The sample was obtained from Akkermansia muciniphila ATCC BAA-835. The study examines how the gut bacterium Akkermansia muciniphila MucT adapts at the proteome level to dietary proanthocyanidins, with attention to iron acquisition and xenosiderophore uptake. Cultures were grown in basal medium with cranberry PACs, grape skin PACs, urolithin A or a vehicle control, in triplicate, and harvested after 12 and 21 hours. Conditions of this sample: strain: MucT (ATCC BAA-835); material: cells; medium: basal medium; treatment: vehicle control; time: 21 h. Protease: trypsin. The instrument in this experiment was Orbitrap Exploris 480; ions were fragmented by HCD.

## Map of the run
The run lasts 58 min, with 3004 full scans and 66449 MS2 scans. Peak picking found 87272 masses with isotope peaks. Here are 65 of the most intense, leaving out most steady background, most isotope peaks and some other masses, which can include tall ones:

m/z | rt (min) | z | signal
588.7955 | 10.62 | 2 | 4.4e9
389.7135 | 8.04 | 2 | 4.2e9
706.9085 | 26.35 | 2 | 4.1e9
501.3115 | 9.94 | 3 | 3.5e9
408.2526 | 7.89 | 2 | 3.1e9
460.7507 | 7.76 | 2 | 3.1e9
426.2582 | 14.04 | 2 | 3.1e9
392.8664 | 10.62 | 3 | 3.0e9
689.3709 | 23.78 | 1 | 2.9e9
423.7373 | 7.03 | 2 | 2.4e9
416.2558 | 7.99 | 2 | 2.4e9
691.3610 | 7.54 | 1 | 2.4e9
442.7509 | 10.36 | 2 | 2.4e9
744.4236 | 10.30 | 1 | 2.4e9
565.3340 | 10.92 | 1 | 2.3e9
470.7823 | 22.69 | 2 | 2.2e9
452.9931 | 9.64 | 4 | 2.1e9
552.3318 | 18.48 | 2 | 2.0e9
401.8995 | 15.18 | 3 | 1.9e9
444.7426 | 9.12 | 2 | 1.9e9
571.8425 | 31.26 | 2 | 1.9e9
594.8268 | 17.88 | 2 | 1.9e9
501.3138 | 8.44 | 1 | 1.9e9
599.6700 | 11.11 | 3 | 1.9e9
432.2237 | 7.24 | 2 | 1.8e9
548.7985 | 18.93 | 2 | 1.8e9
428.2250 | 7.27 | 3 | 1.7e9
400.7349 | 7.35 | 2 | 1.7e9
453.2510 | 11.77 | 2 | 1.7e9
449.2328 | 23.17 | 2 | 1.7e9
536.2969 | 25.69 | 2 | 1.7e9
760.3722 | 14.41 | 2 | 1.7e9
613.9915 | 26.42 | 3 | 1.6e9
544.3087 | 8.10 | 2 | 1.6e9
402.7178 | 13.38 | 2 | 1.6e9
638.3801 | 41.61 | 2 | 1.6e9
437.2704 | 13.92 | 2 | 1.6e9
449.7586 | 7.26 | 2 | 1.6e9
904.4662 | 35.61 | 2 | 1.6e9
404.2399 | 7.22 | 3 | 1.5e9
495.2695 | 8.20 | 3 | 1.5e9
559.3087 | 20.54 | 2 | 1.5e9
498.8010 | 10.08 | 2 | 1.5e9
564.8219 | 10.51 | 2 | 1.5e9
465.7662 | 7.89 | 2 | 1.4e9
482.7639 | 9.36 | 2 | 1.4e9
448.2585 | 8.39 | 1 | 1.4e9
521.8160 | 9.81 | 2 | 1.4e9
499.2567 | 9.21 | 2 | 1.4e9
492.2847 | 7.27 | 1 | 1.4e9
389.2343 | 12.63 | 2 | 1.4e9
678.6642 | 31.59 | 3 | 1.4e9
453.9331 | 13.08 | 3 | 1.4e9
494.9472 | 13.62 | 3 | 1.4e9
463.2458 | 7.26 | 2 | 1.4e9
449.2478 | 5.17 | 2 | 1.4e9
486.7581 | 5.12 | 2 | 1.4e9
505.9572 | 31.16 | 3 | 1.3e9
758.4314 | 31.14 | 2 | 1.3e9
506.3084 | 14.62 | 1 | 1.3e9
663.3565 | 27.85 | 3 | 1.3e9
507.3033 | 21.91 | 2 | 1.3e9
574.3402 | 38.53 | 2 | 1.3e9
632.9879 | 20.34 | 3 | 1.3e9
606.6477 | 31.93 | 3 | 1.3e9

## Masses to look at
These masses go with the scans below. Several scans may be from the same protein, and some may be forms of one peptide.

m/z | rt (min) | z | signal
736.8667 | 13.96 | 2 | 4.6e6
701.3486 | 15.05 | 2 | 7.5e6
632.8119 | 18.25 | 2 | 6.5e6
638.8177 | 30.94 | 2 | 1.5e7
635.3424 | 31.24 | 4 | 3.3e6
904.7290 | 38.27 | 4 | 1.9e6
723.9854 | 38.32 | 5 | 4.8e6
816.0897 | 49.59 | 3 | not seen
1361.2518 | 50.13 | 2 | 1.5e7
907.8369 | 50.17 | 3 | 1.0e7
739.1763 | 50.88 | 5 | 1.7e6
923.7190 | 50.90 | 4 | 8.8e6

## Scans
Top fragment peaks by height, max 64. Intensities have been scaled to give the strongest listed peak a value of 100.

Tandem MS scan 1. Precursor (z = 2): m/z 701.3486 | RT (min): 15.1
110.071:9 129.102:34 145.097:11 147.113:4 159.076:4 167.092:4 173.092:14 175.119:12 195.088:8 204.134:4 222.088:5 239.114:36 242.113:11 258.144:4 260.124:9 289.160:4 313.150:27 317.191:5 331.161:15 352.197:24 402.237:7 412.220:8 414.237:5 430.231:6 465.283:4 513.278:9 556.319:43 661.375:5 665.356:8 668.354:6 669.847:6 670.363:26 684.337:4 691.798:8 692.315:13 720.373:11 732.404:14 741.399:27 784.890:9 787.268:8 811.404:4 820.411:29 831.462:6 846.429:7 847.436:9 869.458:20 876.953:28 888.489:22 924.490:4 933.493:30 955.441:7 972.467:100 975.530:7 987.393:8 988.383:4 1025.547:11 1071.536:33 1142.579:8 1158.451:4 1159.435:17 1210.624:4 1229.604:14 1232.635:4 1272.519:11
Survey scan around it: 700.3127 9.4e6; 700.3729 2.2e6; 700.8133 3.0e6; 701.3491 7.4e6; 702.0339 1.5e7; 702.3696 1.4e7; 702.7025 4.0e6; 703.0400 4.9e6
Ion assignments:
ion	m/z
a2	145.097
internal-AS	159.076
b2	173.092
y1	175.119
b3-H2O	242.113
internal-SAV	258.144
b3	260.124
y2	289.160
b4-H2O	313.150
b4	331.161
a5	402.237
b5-H2O	412.220
b5	430.231
y5	556.319
y6	670.363
y7	741.399
y8	869.458
y9-NH3	955.441
y9	972.467
y10	1071.536
y11	1142.579
y12	1229.604
Sequence: TASAVCQANPGLNR
Reliability: 99%
Not ruled out: none
Source protein: Metal dependent phosphohydrolase (Amuc_0847, B2UQE5)
Probable co-eluting peptide: THLIAETGAGQHGVATATAAAR/3 at m/z 702.03, with b2 239.114, y3 317.191, b3 352.197, b4 465.283, y8 732.404, y9 831.462, y10 888.489, y11 1025.547, y13 1210.624

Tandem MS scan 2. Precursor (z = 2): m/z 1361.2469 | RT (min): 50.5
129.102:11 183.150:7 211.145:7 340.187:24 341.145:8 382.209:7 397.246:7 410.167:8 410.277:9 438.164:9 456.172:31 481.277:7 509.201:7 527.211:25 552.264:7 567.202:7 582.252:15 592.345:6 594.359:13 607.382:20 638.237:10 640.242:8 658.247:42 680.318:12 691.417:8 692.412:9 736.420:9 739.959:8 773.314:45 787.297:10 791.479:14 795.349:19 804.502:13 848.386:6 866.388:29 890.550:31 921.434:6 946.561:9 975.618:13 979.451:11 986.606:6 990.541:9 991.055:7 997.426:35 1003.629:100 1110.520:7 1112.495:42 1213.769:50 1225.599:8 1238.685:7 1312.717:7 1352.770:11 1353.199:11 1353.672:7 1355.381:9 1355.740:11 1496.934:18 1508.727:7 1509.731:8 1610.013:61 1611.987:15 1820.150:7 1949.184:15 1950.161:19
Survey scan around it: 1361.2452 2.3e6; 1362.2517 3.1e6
Ion assignments:
ion	m/z
internal-PL-CO	183.150
internal-PL	211.145
internal-PLE	340.187
internal-PDGA	341.145
internal-PANV	382.209
internal-LPSV	397.246
b4	410.277
internal-PDGAD	456.172
internal-PANVV	481.277
internal-PDGADA	527.211
internal-PLEPD	552.264
internal-PLPANV	592.345
internal-PANVVL	594.359
internal-PLPSVL	607.382
y7-H2O	658.247
b7	692.412
b15-H2O++	739.959
y8	773.314
b8	791.479
b9	890.550
b10-NH3	986.606
y10-H2O	997.426
b10	1003.629
y11	1112.495
b12	1213.769
y12	1225.599
b15	1496.934
y15	1508.727
y15 isotope	1509.731
b16	1610.013
b18	1820.150
b19	1949.184
Sequence: KAPLPANVVLPLPSVLPLEPDGADAMP
Reliability: 90%
Not ruled out: none
Source protein: Metal dependent phosphohydrolase (Amuc_0847, B2UQE5)

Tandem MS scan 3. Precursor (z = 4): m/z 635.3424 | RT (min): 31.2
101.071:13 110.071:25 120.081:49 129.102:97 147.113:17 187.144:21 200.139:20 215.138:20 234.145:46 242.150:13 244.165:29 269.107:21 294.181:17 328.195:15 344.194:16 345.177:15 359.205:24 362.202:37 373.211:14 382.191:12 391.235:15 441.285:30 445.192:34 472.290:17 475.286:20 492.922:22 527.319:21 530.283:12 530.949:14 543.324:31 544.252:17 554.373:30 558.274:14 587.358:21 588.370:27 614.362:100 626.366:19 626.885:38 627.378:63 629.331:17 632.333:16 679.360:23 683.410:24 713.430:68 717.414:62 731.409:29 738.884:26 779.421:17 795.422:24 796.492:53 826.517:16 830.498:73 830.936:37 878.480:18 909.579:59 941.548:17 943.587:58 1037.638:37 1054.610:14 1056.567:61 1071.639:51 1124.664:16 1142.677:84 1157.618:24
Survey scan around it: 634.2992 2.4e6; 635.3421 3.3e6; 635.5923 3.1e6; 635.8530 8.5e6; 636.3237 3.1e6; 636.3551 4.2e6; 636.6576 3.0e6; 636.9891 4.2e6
Ion assignments:
ion	m/z
imm. H	110.071
imm. F	120.081
y1-H2O	129.102
y1	147.113
y2	244.165
b2	269.107
y5++	294.181
b6++	373.211
b3	382.191
y3	391.235
b13+++	492.922
y5	587.358
b5	632.333
y7	731.409
b13++	738.884
b14++	795.422
b15++	830.936
y8	878.480
Sequence: MHLLHLIASHHGELAFGSPVFPK
Reliability: 99%
Not ruled out: none
Source protein: Metal dependent phosphohydrolase (Amuc_0847, B2UQE5)
Probable co-eluting peptide: ITDDLVAAISPR/2 at m/z 635.85, with b2 215.138, y3 359.205, b4 445.192, y4 472.290, y5 543.324, b5 558.274, y6 614.362, y7 713.430, y8 826.517, y10 1056.567, y11 1157.618

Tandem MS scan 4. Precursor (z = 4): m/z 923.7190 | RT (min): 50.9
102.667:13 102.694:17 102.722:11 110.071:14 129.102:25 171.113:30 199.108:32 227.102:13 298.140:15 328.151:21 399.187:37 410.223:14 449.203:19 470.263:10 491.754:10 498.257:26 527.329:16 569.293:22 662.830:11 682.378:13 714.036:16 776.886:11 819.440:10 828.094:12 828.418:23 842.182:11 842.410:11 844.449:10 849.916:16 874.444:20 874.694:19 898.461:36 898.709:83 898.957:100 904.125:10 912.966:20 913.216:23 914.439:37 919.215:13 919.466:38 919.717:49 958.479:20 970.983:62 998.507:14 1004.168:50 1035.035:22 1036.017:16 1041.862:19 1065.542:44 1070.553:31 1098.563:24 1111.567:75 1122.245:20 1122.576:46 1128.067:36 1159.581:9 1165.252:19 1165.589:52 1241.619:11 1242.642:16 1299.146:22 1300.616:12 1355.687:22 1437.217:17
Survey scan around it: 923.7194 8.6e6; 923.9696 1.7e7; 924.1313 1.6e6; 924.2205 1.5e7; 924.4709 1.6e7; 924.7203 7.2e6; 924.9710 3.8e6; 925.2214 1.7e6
Ion assignments:
ion	m/z
imm. H	110.071
a2	171.113
b2	199.108
internal-PE	227.102
internal-PEA	298.140
b3	328.151
b4	399.187
b8++	410.223
a5	470.263
b9++	491.754
b5	498.257
y5	527.329
b6	569.293
b12++	662.830
b7	682.378
y19+++	714.036
b14++	776.886
b8	819.440
y22+++	828.094
y8	844.449
y15++	849.916
y32++++	898.461
y32++++ isotope	898.709
y32++++ 2nd isotope	898.957
y24+++	904.125
y16++	914.439
prec-H2O++++	919.215
prec-NH3++++	919.466
prec-NH3++++ isotope	919.717
y25+++	958.479
y17++	970.983
y26+++	1004.168
y18++	1035.035
y27+++	1041.862
y28+++	1065.542
y19++	1070.553
y29+++	1098.563
y30+++	1122.245
y30+++ isotope	1122.576
y20++	1128.067
y31+++	1165.252
y31+++ isotope	1165.589
y22++	1241.619
y23++	1299.146
y24++	1355.687
y25++	1437.217
Sequence: TPEAVALHYIDNLDAKLEMFRGAYETSEALAPR
Reliability: 98%
Not ruled out: none
Source protein: Metal dependent phosphohydrolase (Amuc_0847, B2UQE5)

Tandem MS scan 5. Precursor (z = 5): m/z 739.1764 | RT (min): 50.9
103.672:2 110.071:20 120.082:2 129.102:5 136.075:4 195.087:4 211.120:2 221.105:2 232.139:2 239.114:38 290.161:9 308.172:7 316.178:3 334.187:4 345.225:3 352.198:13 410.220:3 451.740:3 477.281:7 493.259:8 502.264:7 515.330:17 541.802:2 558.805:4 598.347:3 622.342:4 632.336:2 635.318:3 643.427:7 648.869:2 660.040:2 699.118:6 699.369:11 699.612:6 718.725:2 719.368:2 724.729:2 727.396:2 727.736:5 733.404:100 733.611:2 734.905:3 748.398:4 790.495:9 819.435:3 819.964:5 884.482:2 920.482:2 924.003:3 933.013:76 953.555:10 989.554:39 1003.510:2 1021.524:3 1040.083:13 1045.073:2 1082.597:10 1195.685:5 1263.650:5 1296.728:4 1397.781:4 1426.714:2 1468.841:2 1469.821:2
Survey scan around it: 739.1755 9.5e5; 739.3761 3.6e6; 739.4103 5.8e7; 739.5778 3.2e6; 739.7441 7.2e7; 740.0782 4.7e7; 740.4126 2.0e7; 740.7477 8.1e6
Ion assignments:
ion	m/z
imm. H	110.071
imm. F	120.082
imm. Y	136.075
b8++	410.220
b17+++	622.342
b13++	719.368
b8	819.435
b17-H2O++	924.003
Sequence: TPEAVALHYIDNLDAKLEMFRGAYETSEALAPR
Reliability: 40%
Not ruled out: anything else (60%)
Source protein: Metal dependent phosphohydrolase (Amuc_0847, B2UQE5), if the peptide is right
Probable co-eluting peptide: HTLPEGLATTLEYFKGILGR/3 at m/z 739.40, with y2 232.139, b2 239.114, y3 345.225, b3 352.198, y5 515.330, b6 635.318, y6 643.427, b7 748.398, y7 790.495, b9 920.482, y8 953.555, y9 1082.597, y10 1195.685, b12 1263.650, y11 1296.728, y12 1397.781, b13 1426.714

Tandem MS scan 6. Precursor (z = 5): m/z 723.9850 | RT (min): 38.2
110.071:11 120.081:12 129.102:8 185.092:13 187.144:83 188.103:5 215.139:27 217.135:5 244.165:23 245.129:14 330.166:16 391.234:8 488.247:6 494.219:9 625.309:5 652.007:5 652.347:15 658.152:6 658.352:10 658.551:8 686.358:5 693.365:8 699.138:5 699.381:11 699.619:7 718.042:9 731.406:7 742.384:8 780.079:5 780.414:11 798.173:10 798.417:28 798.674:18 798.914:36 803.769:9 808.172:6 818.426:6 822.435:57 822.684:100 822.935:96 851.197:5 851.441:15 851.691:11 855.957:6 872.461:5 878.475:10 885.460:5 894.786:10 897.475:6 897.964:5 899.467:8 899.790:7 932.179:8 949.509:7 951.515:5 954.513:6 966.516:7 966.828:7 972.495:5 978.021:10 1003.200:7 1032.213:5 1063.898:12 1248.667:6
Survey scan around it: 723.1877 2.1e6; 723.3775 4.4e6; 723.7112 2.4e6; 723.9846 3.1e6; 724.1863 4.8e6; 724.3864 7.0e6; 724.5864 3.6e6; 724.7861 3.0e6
Against scan 3, the neutral mass is about 1077.55 Da heavier. Recurring here: scan 3's y2, y3, y7 and y8.
Ion assignments:
ion	m/z
imm. H	110.071
imm. F	120.081
y1-H2O	129.102
a2	187.144
b2	215.139
y2	244.165
b3	330.166
y3	391.234
y30^5	658.152
y30^5 isotope	658.352
y30^5 2nd isotope	658.551
y13++	693.365
y7	731.406
y8	878.475
y17++	897.475
y9	949.509
y29+++	1063.898
y12	1248.667
Sequence: TLDPPSPDVRMHLLHLIASHHGELAFGSPVFPK
Reliability: 90%
Not ruled out: none
Source protein: Metal dependent phosphohydrolase (Amuc_0847, B2UQE5)

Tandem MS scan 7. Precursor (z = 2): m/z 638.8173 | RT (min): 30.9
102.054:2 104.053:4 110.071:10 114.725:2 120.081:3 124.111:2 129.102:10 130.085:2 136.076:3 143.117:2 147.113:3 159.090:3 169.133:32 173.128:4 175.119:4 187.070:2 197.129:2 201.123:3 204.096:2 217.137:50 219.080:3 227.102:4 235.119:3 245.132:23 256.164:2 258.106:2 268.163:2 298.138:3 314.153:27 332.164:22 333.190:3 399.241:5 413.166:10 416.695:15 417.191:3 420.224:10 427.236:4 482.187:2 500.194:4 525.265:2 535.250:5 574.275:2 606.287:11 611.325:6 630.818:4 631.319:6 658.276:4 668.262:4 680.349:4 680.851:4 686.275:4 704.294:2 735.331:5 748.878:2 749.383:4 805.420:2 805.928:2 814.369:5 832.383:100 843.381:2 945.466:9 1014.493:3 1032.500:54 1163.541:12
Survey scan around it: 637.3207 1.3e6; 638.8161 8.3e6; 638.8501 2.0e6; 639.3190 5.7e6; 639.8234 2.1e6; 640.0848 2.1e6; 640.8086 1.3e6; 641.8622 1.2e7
Ion assignments:
ion	m/z
imm. E	102.054
imm. M	104.053
y1-H2O	129.102
y1-NH3	130.085
y1	147.113
imm. W	159.090
internal-SL-CO	173.128
internal-AD	187.070
internal-SL	201.123
a2	217.137
internal-MS	219.080
internal-PE	227.102
b2	245.132
internal-PEA	298.138
b3-H2O	314.153
b3	332.164
y2	333.190
internal-PEAD	413.166
y7++	416.695
y3	420.224
b4-H2O	427.236
internal-PEADS	500.194
y4	535.250
y5	606.287
internal-PEADSW	686.275
y6	735.331
y7-H2O	814.369
y7	832.383
y8	945.466
y9-H2O	1014.493
y9	1032.500
y10	1163.541
Sequence: IMSLPEADSWK
Reliability: 99%
Not ruled out: none
Source protein: Metal dependent phosphohydrolase (Amuc_0847, B2UQE5)

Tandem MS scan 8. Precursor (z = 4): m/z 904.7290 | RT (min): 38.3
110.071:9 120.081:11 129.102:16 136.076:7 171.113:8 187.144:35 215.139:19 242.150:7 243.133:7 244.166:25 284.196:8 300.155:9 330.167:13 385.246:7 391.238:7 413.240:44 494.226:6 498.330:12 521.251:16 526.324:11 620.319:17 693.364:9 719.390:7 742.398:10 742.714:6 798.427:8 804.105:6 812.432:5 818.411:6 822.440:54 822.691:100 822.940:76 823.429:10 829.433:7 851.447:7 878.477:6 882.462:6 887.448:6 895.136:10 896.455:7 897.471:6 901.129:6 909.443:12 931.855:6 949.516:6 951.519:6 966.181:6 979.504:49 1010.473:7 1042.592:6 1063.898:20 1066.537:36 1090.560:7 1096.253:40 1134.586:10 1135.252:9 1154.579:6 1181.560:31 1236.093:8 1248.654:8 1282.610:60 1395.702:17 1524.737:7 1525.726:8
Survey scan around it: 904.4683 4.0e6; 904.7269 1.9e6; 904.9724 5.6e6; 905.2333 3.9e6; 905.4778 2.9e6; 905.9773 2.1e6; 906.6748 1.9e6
Same neutral mass as scan 6, in a different charge state and at about the same time. Shared peaks include scan 6's y2, y3, y8, y9, y12, y13++, y17++ and y29+++.
Ion assignments:
ion	m/z
imm. H	110.071
imm. F	120.081
y1-H2O	129.102
a2	187.144
b2	215.139
y2	244.166
internal-GEL	300.155
b3	330.167
internal-LIAS	385.246
y3	391.238
internal-PPSPD	494.226
y13++	693.364
y30++++	822.440
y30++++ isotope	822.691
y30++++ 2nd isotope	822.940
y8	878.477
y17++	897.471
y9	949.516
y29+++	1063.898
y30+++	1096.253
y31+++	1134.586
y12	1248.654
Sequence: TLDPPSPDVRMHLLHLIASHHGELAFGSPVFPK
Reliability: 90%
Not ruled out: none
Source protein: Metal dependent phosphohydrolase (Amuc_0847, B2UQE5)
Probable co-eluting peptide: IGIEITDSPYVVTNMR/2 at m/z 904.47, with b2 171.113, b3 284.196, b4 413.240, y4 521.251, b5 526.324, y5 620.319, y6 719.390, b7 742.398, b8 829.433, y8 979.504, y9 1066.537, y10 1181.560, y11 1282.610, y12 1395.702, y13 1524.737

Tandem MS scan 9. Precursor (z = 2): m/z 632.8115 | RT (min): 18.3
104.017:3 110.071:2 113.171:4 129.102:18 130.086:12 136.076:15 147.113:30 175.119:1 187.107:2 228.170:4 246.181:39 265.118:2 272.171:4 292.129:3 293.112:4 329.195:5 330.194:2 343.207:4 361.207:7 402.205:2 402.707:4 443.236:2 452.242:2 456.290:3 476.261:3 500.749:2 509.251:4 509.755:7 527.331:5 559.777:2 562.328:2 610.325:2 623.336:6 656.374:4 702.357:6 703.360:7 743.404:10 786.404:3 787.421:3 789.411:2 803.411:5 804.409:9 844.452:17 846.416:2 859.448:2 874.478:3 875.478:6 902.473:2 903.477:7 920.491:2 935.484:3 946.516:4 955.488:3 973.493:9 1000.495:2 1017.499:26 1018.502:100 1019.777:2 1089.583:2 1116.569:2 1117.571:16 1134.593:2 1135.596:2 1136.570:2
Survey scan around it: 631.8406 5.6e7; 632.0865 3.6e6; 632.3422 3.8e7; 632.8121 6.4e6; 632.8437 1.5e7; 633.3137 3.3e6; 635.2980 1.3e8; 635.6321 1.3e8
Ion assignments:
ion	m/z
imm. Y	136.076
y1	175.119
y2	272.171
b3	292.129
y3	343.207
y4	456.290
y5	527.331
y10-H2O++	559.777
y6	656.374
y7	743.404
y8	844.452
y9-H2O	955.488
y9	973.493
Sequence: GAYETSEALAPR
Reliability: 99%
Not ruled out: none
Source protein: Metal dependent phosphohydrolase (Amuc_0847, B2UQE5)
Probable co-eluting peptide: ATRFPETVDVK/2 at m/z 631.84, with y1 147.113, y2 246.181, b3 329.195, y3 361.207, b4 476.261, b6 702.357, y7 787.421, b8 902.473, b9 1017.499, b10 1116.569

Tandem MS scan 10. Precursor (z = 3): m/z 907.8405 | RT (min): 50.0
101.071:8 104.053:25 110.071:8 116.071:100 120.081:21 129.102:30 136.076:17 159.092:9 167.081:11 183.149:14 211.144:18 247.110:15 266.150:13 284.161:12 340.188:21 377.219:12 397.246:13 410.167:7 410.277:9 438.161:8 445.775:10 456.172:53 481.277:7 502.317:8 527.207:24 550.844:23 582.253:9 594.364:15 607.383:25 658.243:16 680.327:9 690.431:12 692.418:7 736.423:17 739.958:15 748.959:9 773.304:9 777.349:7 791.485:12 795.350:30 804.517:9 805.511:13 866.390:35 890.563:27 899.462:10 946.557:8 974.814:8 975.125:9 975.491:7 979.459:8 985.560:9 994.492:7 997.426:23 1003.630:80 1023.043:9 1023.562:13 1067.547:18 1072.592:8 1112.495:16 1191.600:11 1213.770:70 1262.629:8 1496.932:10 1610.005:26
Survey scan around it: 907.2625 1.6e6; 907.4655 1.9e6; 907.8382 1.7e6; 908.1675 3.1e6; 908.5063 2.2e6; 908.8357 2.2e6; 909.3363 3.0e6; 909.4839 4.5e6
The same neutral mass as scan 2, at another charge and at about the same time. The peaks in common include that scan's b8, b9, b10, b12, b15, b16, y8 and y11.
Ion assignments:
ion	m/z
imm. M	104.053
y1	116.071
internal-PL-CO	183.149
internal-PL	211.144
y2	247.110
internal-PSV-H2O	266.150
internal-PSV	284.161
internal-PLE	340.188
internal-LPSV	397.246
b4	410.277
b9++	445.775
internal-PDGAD	456.172
internal-PANVV	481.277
b10++	502.317
internal-PDGADA	527.207
b11++	550.844
internal-PANVVL	594.364
b12++	607.383
y7-H2O	658.243
b14-H2O++	690.431
b7	692.418
b15-H2O++	739.958
b15++	748.959
y8	773.304
b8	791.485
b16++	805.511
b9	890.563
y10-H2O	997.426
b10	1003.630
y11	1112.495
b12	1213.770
b15	1496.932
b16	1610.005
Sequence: KAPLPANVVLPLPSVLPLEPDGADAMP
Reliability: 90%
Not ruled out: none
Source protein: Metal dependent phosphohydrolase (Amuc_0847, B2UQE5)

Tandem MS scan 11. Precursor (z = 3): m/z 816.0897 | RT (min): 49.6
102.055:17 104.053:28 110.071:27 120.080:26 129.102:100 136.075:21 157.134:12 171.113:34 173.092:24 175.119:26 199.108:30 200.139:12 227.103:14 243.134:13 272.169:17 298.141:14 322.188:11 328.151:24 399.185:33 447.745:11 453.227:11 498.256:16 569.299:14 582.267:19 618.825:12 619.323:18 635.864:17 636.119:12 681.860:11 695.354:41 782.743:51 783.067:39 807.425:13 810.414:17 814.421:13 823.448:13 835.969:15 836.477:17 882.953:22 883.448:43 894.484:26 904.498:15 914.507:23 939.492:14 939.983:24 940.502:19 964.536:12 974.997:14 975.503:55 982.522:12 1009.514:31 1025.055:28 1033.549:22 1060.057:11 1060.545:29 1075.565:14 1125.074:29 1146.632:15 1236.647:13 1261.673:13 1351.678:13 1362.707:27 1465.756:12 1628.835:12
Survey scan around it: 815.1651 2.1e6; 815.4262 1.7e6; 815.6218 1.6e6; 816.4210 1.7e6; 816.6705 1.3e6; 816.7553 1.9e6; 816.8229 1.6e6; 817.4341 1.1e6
Compared with scan 4, this peptide measures about 1245.60 Da lighter. Recurring here: scan 4's b2, b3, b4, b5 and b6. Shifted by that mass, divided by the ion's charge: scan 4's y19++ to 447.745 (y7++ here), y22++ to 618.825 (y10++ here), y25++ to 814.421 (y13++ here).
Ion assignments:
ion	m/z
imm. E	102.055
imm. M	104.053
imm. H	110.071
imm. F	120.080
imm. Y	136.075
a2	171.113
y1	175.119
b2	199.108
internal-AK	200.139
internal-PE	227.103
internal-LE	243.134
internal-PEA	298.141
y2	322.188
b3	328.151
b4	399.185
y7++	447.745
y3	453.227
b5	498.256
b6	569.299
y4	582.267
y10++	618.825
y10++ isotope	619.323
y5	695.354
prec-NH3+++	810.414
y13++	814.421
y6	823.448
y14++	882.953
y14++ isotope	883.448
y7	894.484
y15++	939.492
y16++	974.997
y8	1009.514
y18++	1060.057
y10	1236.647
y11	1351.678
Sequence: TPEAVALHYIDNLDAKLEMFR
Reliability: 99%
Not ruled out: none
Source protein: Metal dependent phosphohydrolase (Amuc_0847, B2UQE5)

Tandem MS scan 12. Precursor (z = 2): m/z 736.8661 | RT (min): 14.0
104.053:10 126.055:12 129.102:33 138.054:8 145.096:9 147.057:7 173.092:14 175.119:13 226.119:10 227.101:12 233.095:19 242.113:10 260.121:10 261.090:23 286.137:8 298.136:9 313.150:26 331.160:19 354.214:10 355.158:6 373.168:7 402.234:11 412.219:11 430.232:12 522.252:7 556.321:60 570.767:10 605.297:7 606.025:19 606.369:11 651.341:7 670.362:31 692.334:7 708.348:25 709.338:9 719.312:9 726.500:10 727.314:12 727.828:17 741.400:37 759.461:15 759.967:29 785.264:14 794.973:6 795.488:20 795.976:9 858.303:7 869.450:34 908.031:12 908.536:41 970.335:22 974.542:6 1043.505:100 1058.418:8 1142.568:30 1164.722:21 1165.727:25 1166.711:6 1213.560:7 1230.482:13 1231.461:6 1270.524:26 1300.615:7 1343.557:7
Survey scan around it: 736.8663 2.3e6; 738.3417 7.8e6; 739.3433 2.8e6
Compared with scan 1, the neutral mass is about 71.03 Da heavier. Shared peaks include that scan's b3, b4, b5, y1, y5, y6, y7 and y8. Moved by the same mass: scan 1's y9 to 1043.505, y10 to 1142.568.
Ion assignments:
ion	m/z
a2	145.096
b2	173.092
y1	175.119
b3-H2O	242.113
b3	260.121
b4-H2O	313.150
b4	331.160
a5	402.234
b5-H2O	412.219
b5	430.232
y9++	522.252
y5	556.321
y6	670.362
y7	741.400
y8	869.450
y9	1043.505
y10	1142.568
Sequence: TASAVC(+71.04)QANPGLNR
Reliability: 90%
Not ruled out: none
Source protein: Metal dependent phosphohydrolase (Amuc_0847, B2UQE5)

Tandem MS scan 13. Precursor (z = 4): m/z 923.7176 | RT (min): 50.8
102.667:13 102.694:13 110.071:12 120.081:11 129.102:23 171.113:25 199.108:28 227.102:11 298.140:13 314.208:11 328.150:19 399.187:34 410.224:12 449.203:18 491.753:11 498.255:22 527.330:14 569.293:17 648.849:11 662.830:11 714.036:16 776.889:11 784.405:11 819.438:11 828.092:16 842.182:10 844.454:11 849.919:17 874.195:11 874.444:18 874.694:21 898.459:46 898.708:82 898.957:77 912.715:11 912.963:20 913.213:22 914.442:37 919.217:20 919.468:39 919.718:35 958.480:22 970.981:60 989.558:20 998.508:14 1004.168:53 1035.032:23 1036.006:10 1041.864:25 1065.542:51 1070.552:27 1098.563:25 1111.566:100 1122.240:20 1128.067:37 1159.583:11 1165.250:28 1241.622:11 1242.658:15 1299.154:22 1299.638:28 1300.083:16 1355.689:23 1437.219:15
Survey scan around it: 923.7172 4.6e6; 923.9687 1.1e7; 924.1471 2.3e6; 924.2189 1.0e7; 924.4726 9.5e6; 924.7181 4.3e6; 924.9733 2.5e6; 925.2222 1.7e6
Same precursor as scan 4 and at about the same time. The peaks in common include that scan's y25+++, y26+++, y27+++, y28+++, y29+++, y30+++, y31+++ and y32++++.
Ion assignments:
ion	m/z
imm. H	110.071
imm. F	120.081
a2	171.113
b2	199.108
internal-PE	227.102
internal-PEA	298.140
b3	328.150
b4	399.187
b8++	410.224
b9++	491.753
b5	498.255
y5	527.330
b6	569.293
b12++	662.830
y19+++	714.036
b14++	776.889
y14++	784.405
b8	819.438
y22+++	828.092
y8	844.454
y15++	849.919
y31++++	874.195
y31++++ isotope	874.444
y31++++ 2nd isotope	874.694
y32++++	898.459
y32++++ isotope	898.708
y32++++ 2nd isotope	898.957
y16++	914.442
prec-H2O++++	919.217
prec-NH3++++	919.468
prec-NH3++++ isotope	919.718
y25+++	958.480
y17++	970.981
y26+++	1004.168
y18++	1035.032
y27+++	1041.864
y28+++	1065.542
y19++	1070.552
y29+++	1098.563
y30+++	1122.240
y20++	1128.067
y31+++	1165.250
y22++	1241.622
y23++	1299.154
y24++	1355.689
y25++	1437.219
Sequence: TPEAVALHYIDNLDAKLEMFRGAYETSEALAPR
Reliability: 98%
Not ruled out: none
Source protein: Metal dependent phosphohydrolase (Amuc_0847, B2UQE5)

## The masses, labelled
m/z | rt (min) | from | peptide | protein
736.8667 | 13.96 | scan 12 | TASAVC(+71.04)QANPGLNR | Metal dependent phosphohydrolase (B2UQE5)
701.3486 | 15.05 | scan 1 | TASAVCQANPGLNR | Metal dependent phosphohydrolase (B2UQE5)
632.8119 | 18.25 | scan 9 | GAYETSEALAPR | Metal dependent phosphohydrolase (B2UQE5)
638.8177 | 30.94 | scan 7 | IMSLPEADSWK | Metal dependent phosphohydrolase (B2UQE5)
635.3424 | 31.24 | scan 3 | MHLLHLIASHHGELAFGSPVFPK | Metal dependent phosphohydrolase (B2UQE5)
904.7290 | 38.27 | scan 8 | TLDPPSPDVRMHLLHLIASHHGELAFGSPVFPK | Metal dependent phosphohydrolase (B2UQE5)
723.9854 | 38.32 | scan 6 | TLDPPSPDVRMHLLHLIASHHGELAFGSPVFPK | Metal dependent phosphohydrolase (B2UQE5)
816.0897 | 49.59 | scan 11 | TPEAVALHYIDNLDAKLEMFR | Metal dependent phosphohydrolase (B2UQE5)
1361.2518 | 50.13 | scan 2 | KAPLPANVVLPLPSVLPLEPDGADAMP | Metal dependent phosphohydrolase (B2UQE5)
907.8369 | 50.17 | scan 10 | KAPLPANVVLPLPSVLPLEPDGADAMP | Metal dependent phosphohydrolase (B2UQE5)
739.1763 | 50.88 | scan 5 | TPEAVALHYIDNLDAKLEMFRGAYETSEALAPR (only a guess) | Metal dependent phosphohydrolase (B2UQE5), if the peptide is right
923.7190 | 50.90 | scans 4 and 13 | TPEAVALHYIDNLDAKLEMFRGAYETSEALAPR | Metal dependent phosphohydrolase (B2UQE5)

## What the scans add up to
- Scans 1, 2, 3, 4, 6, 7, 8, 9, 10, 11, 12 and 13: 8 peptides of Metal dependent phosphohydrolase (Amuc_0847, B2UQE5). These scans cover residues 181-194, 247-323 and 328-354 of its 354 residues. Scan 5 may belong here too.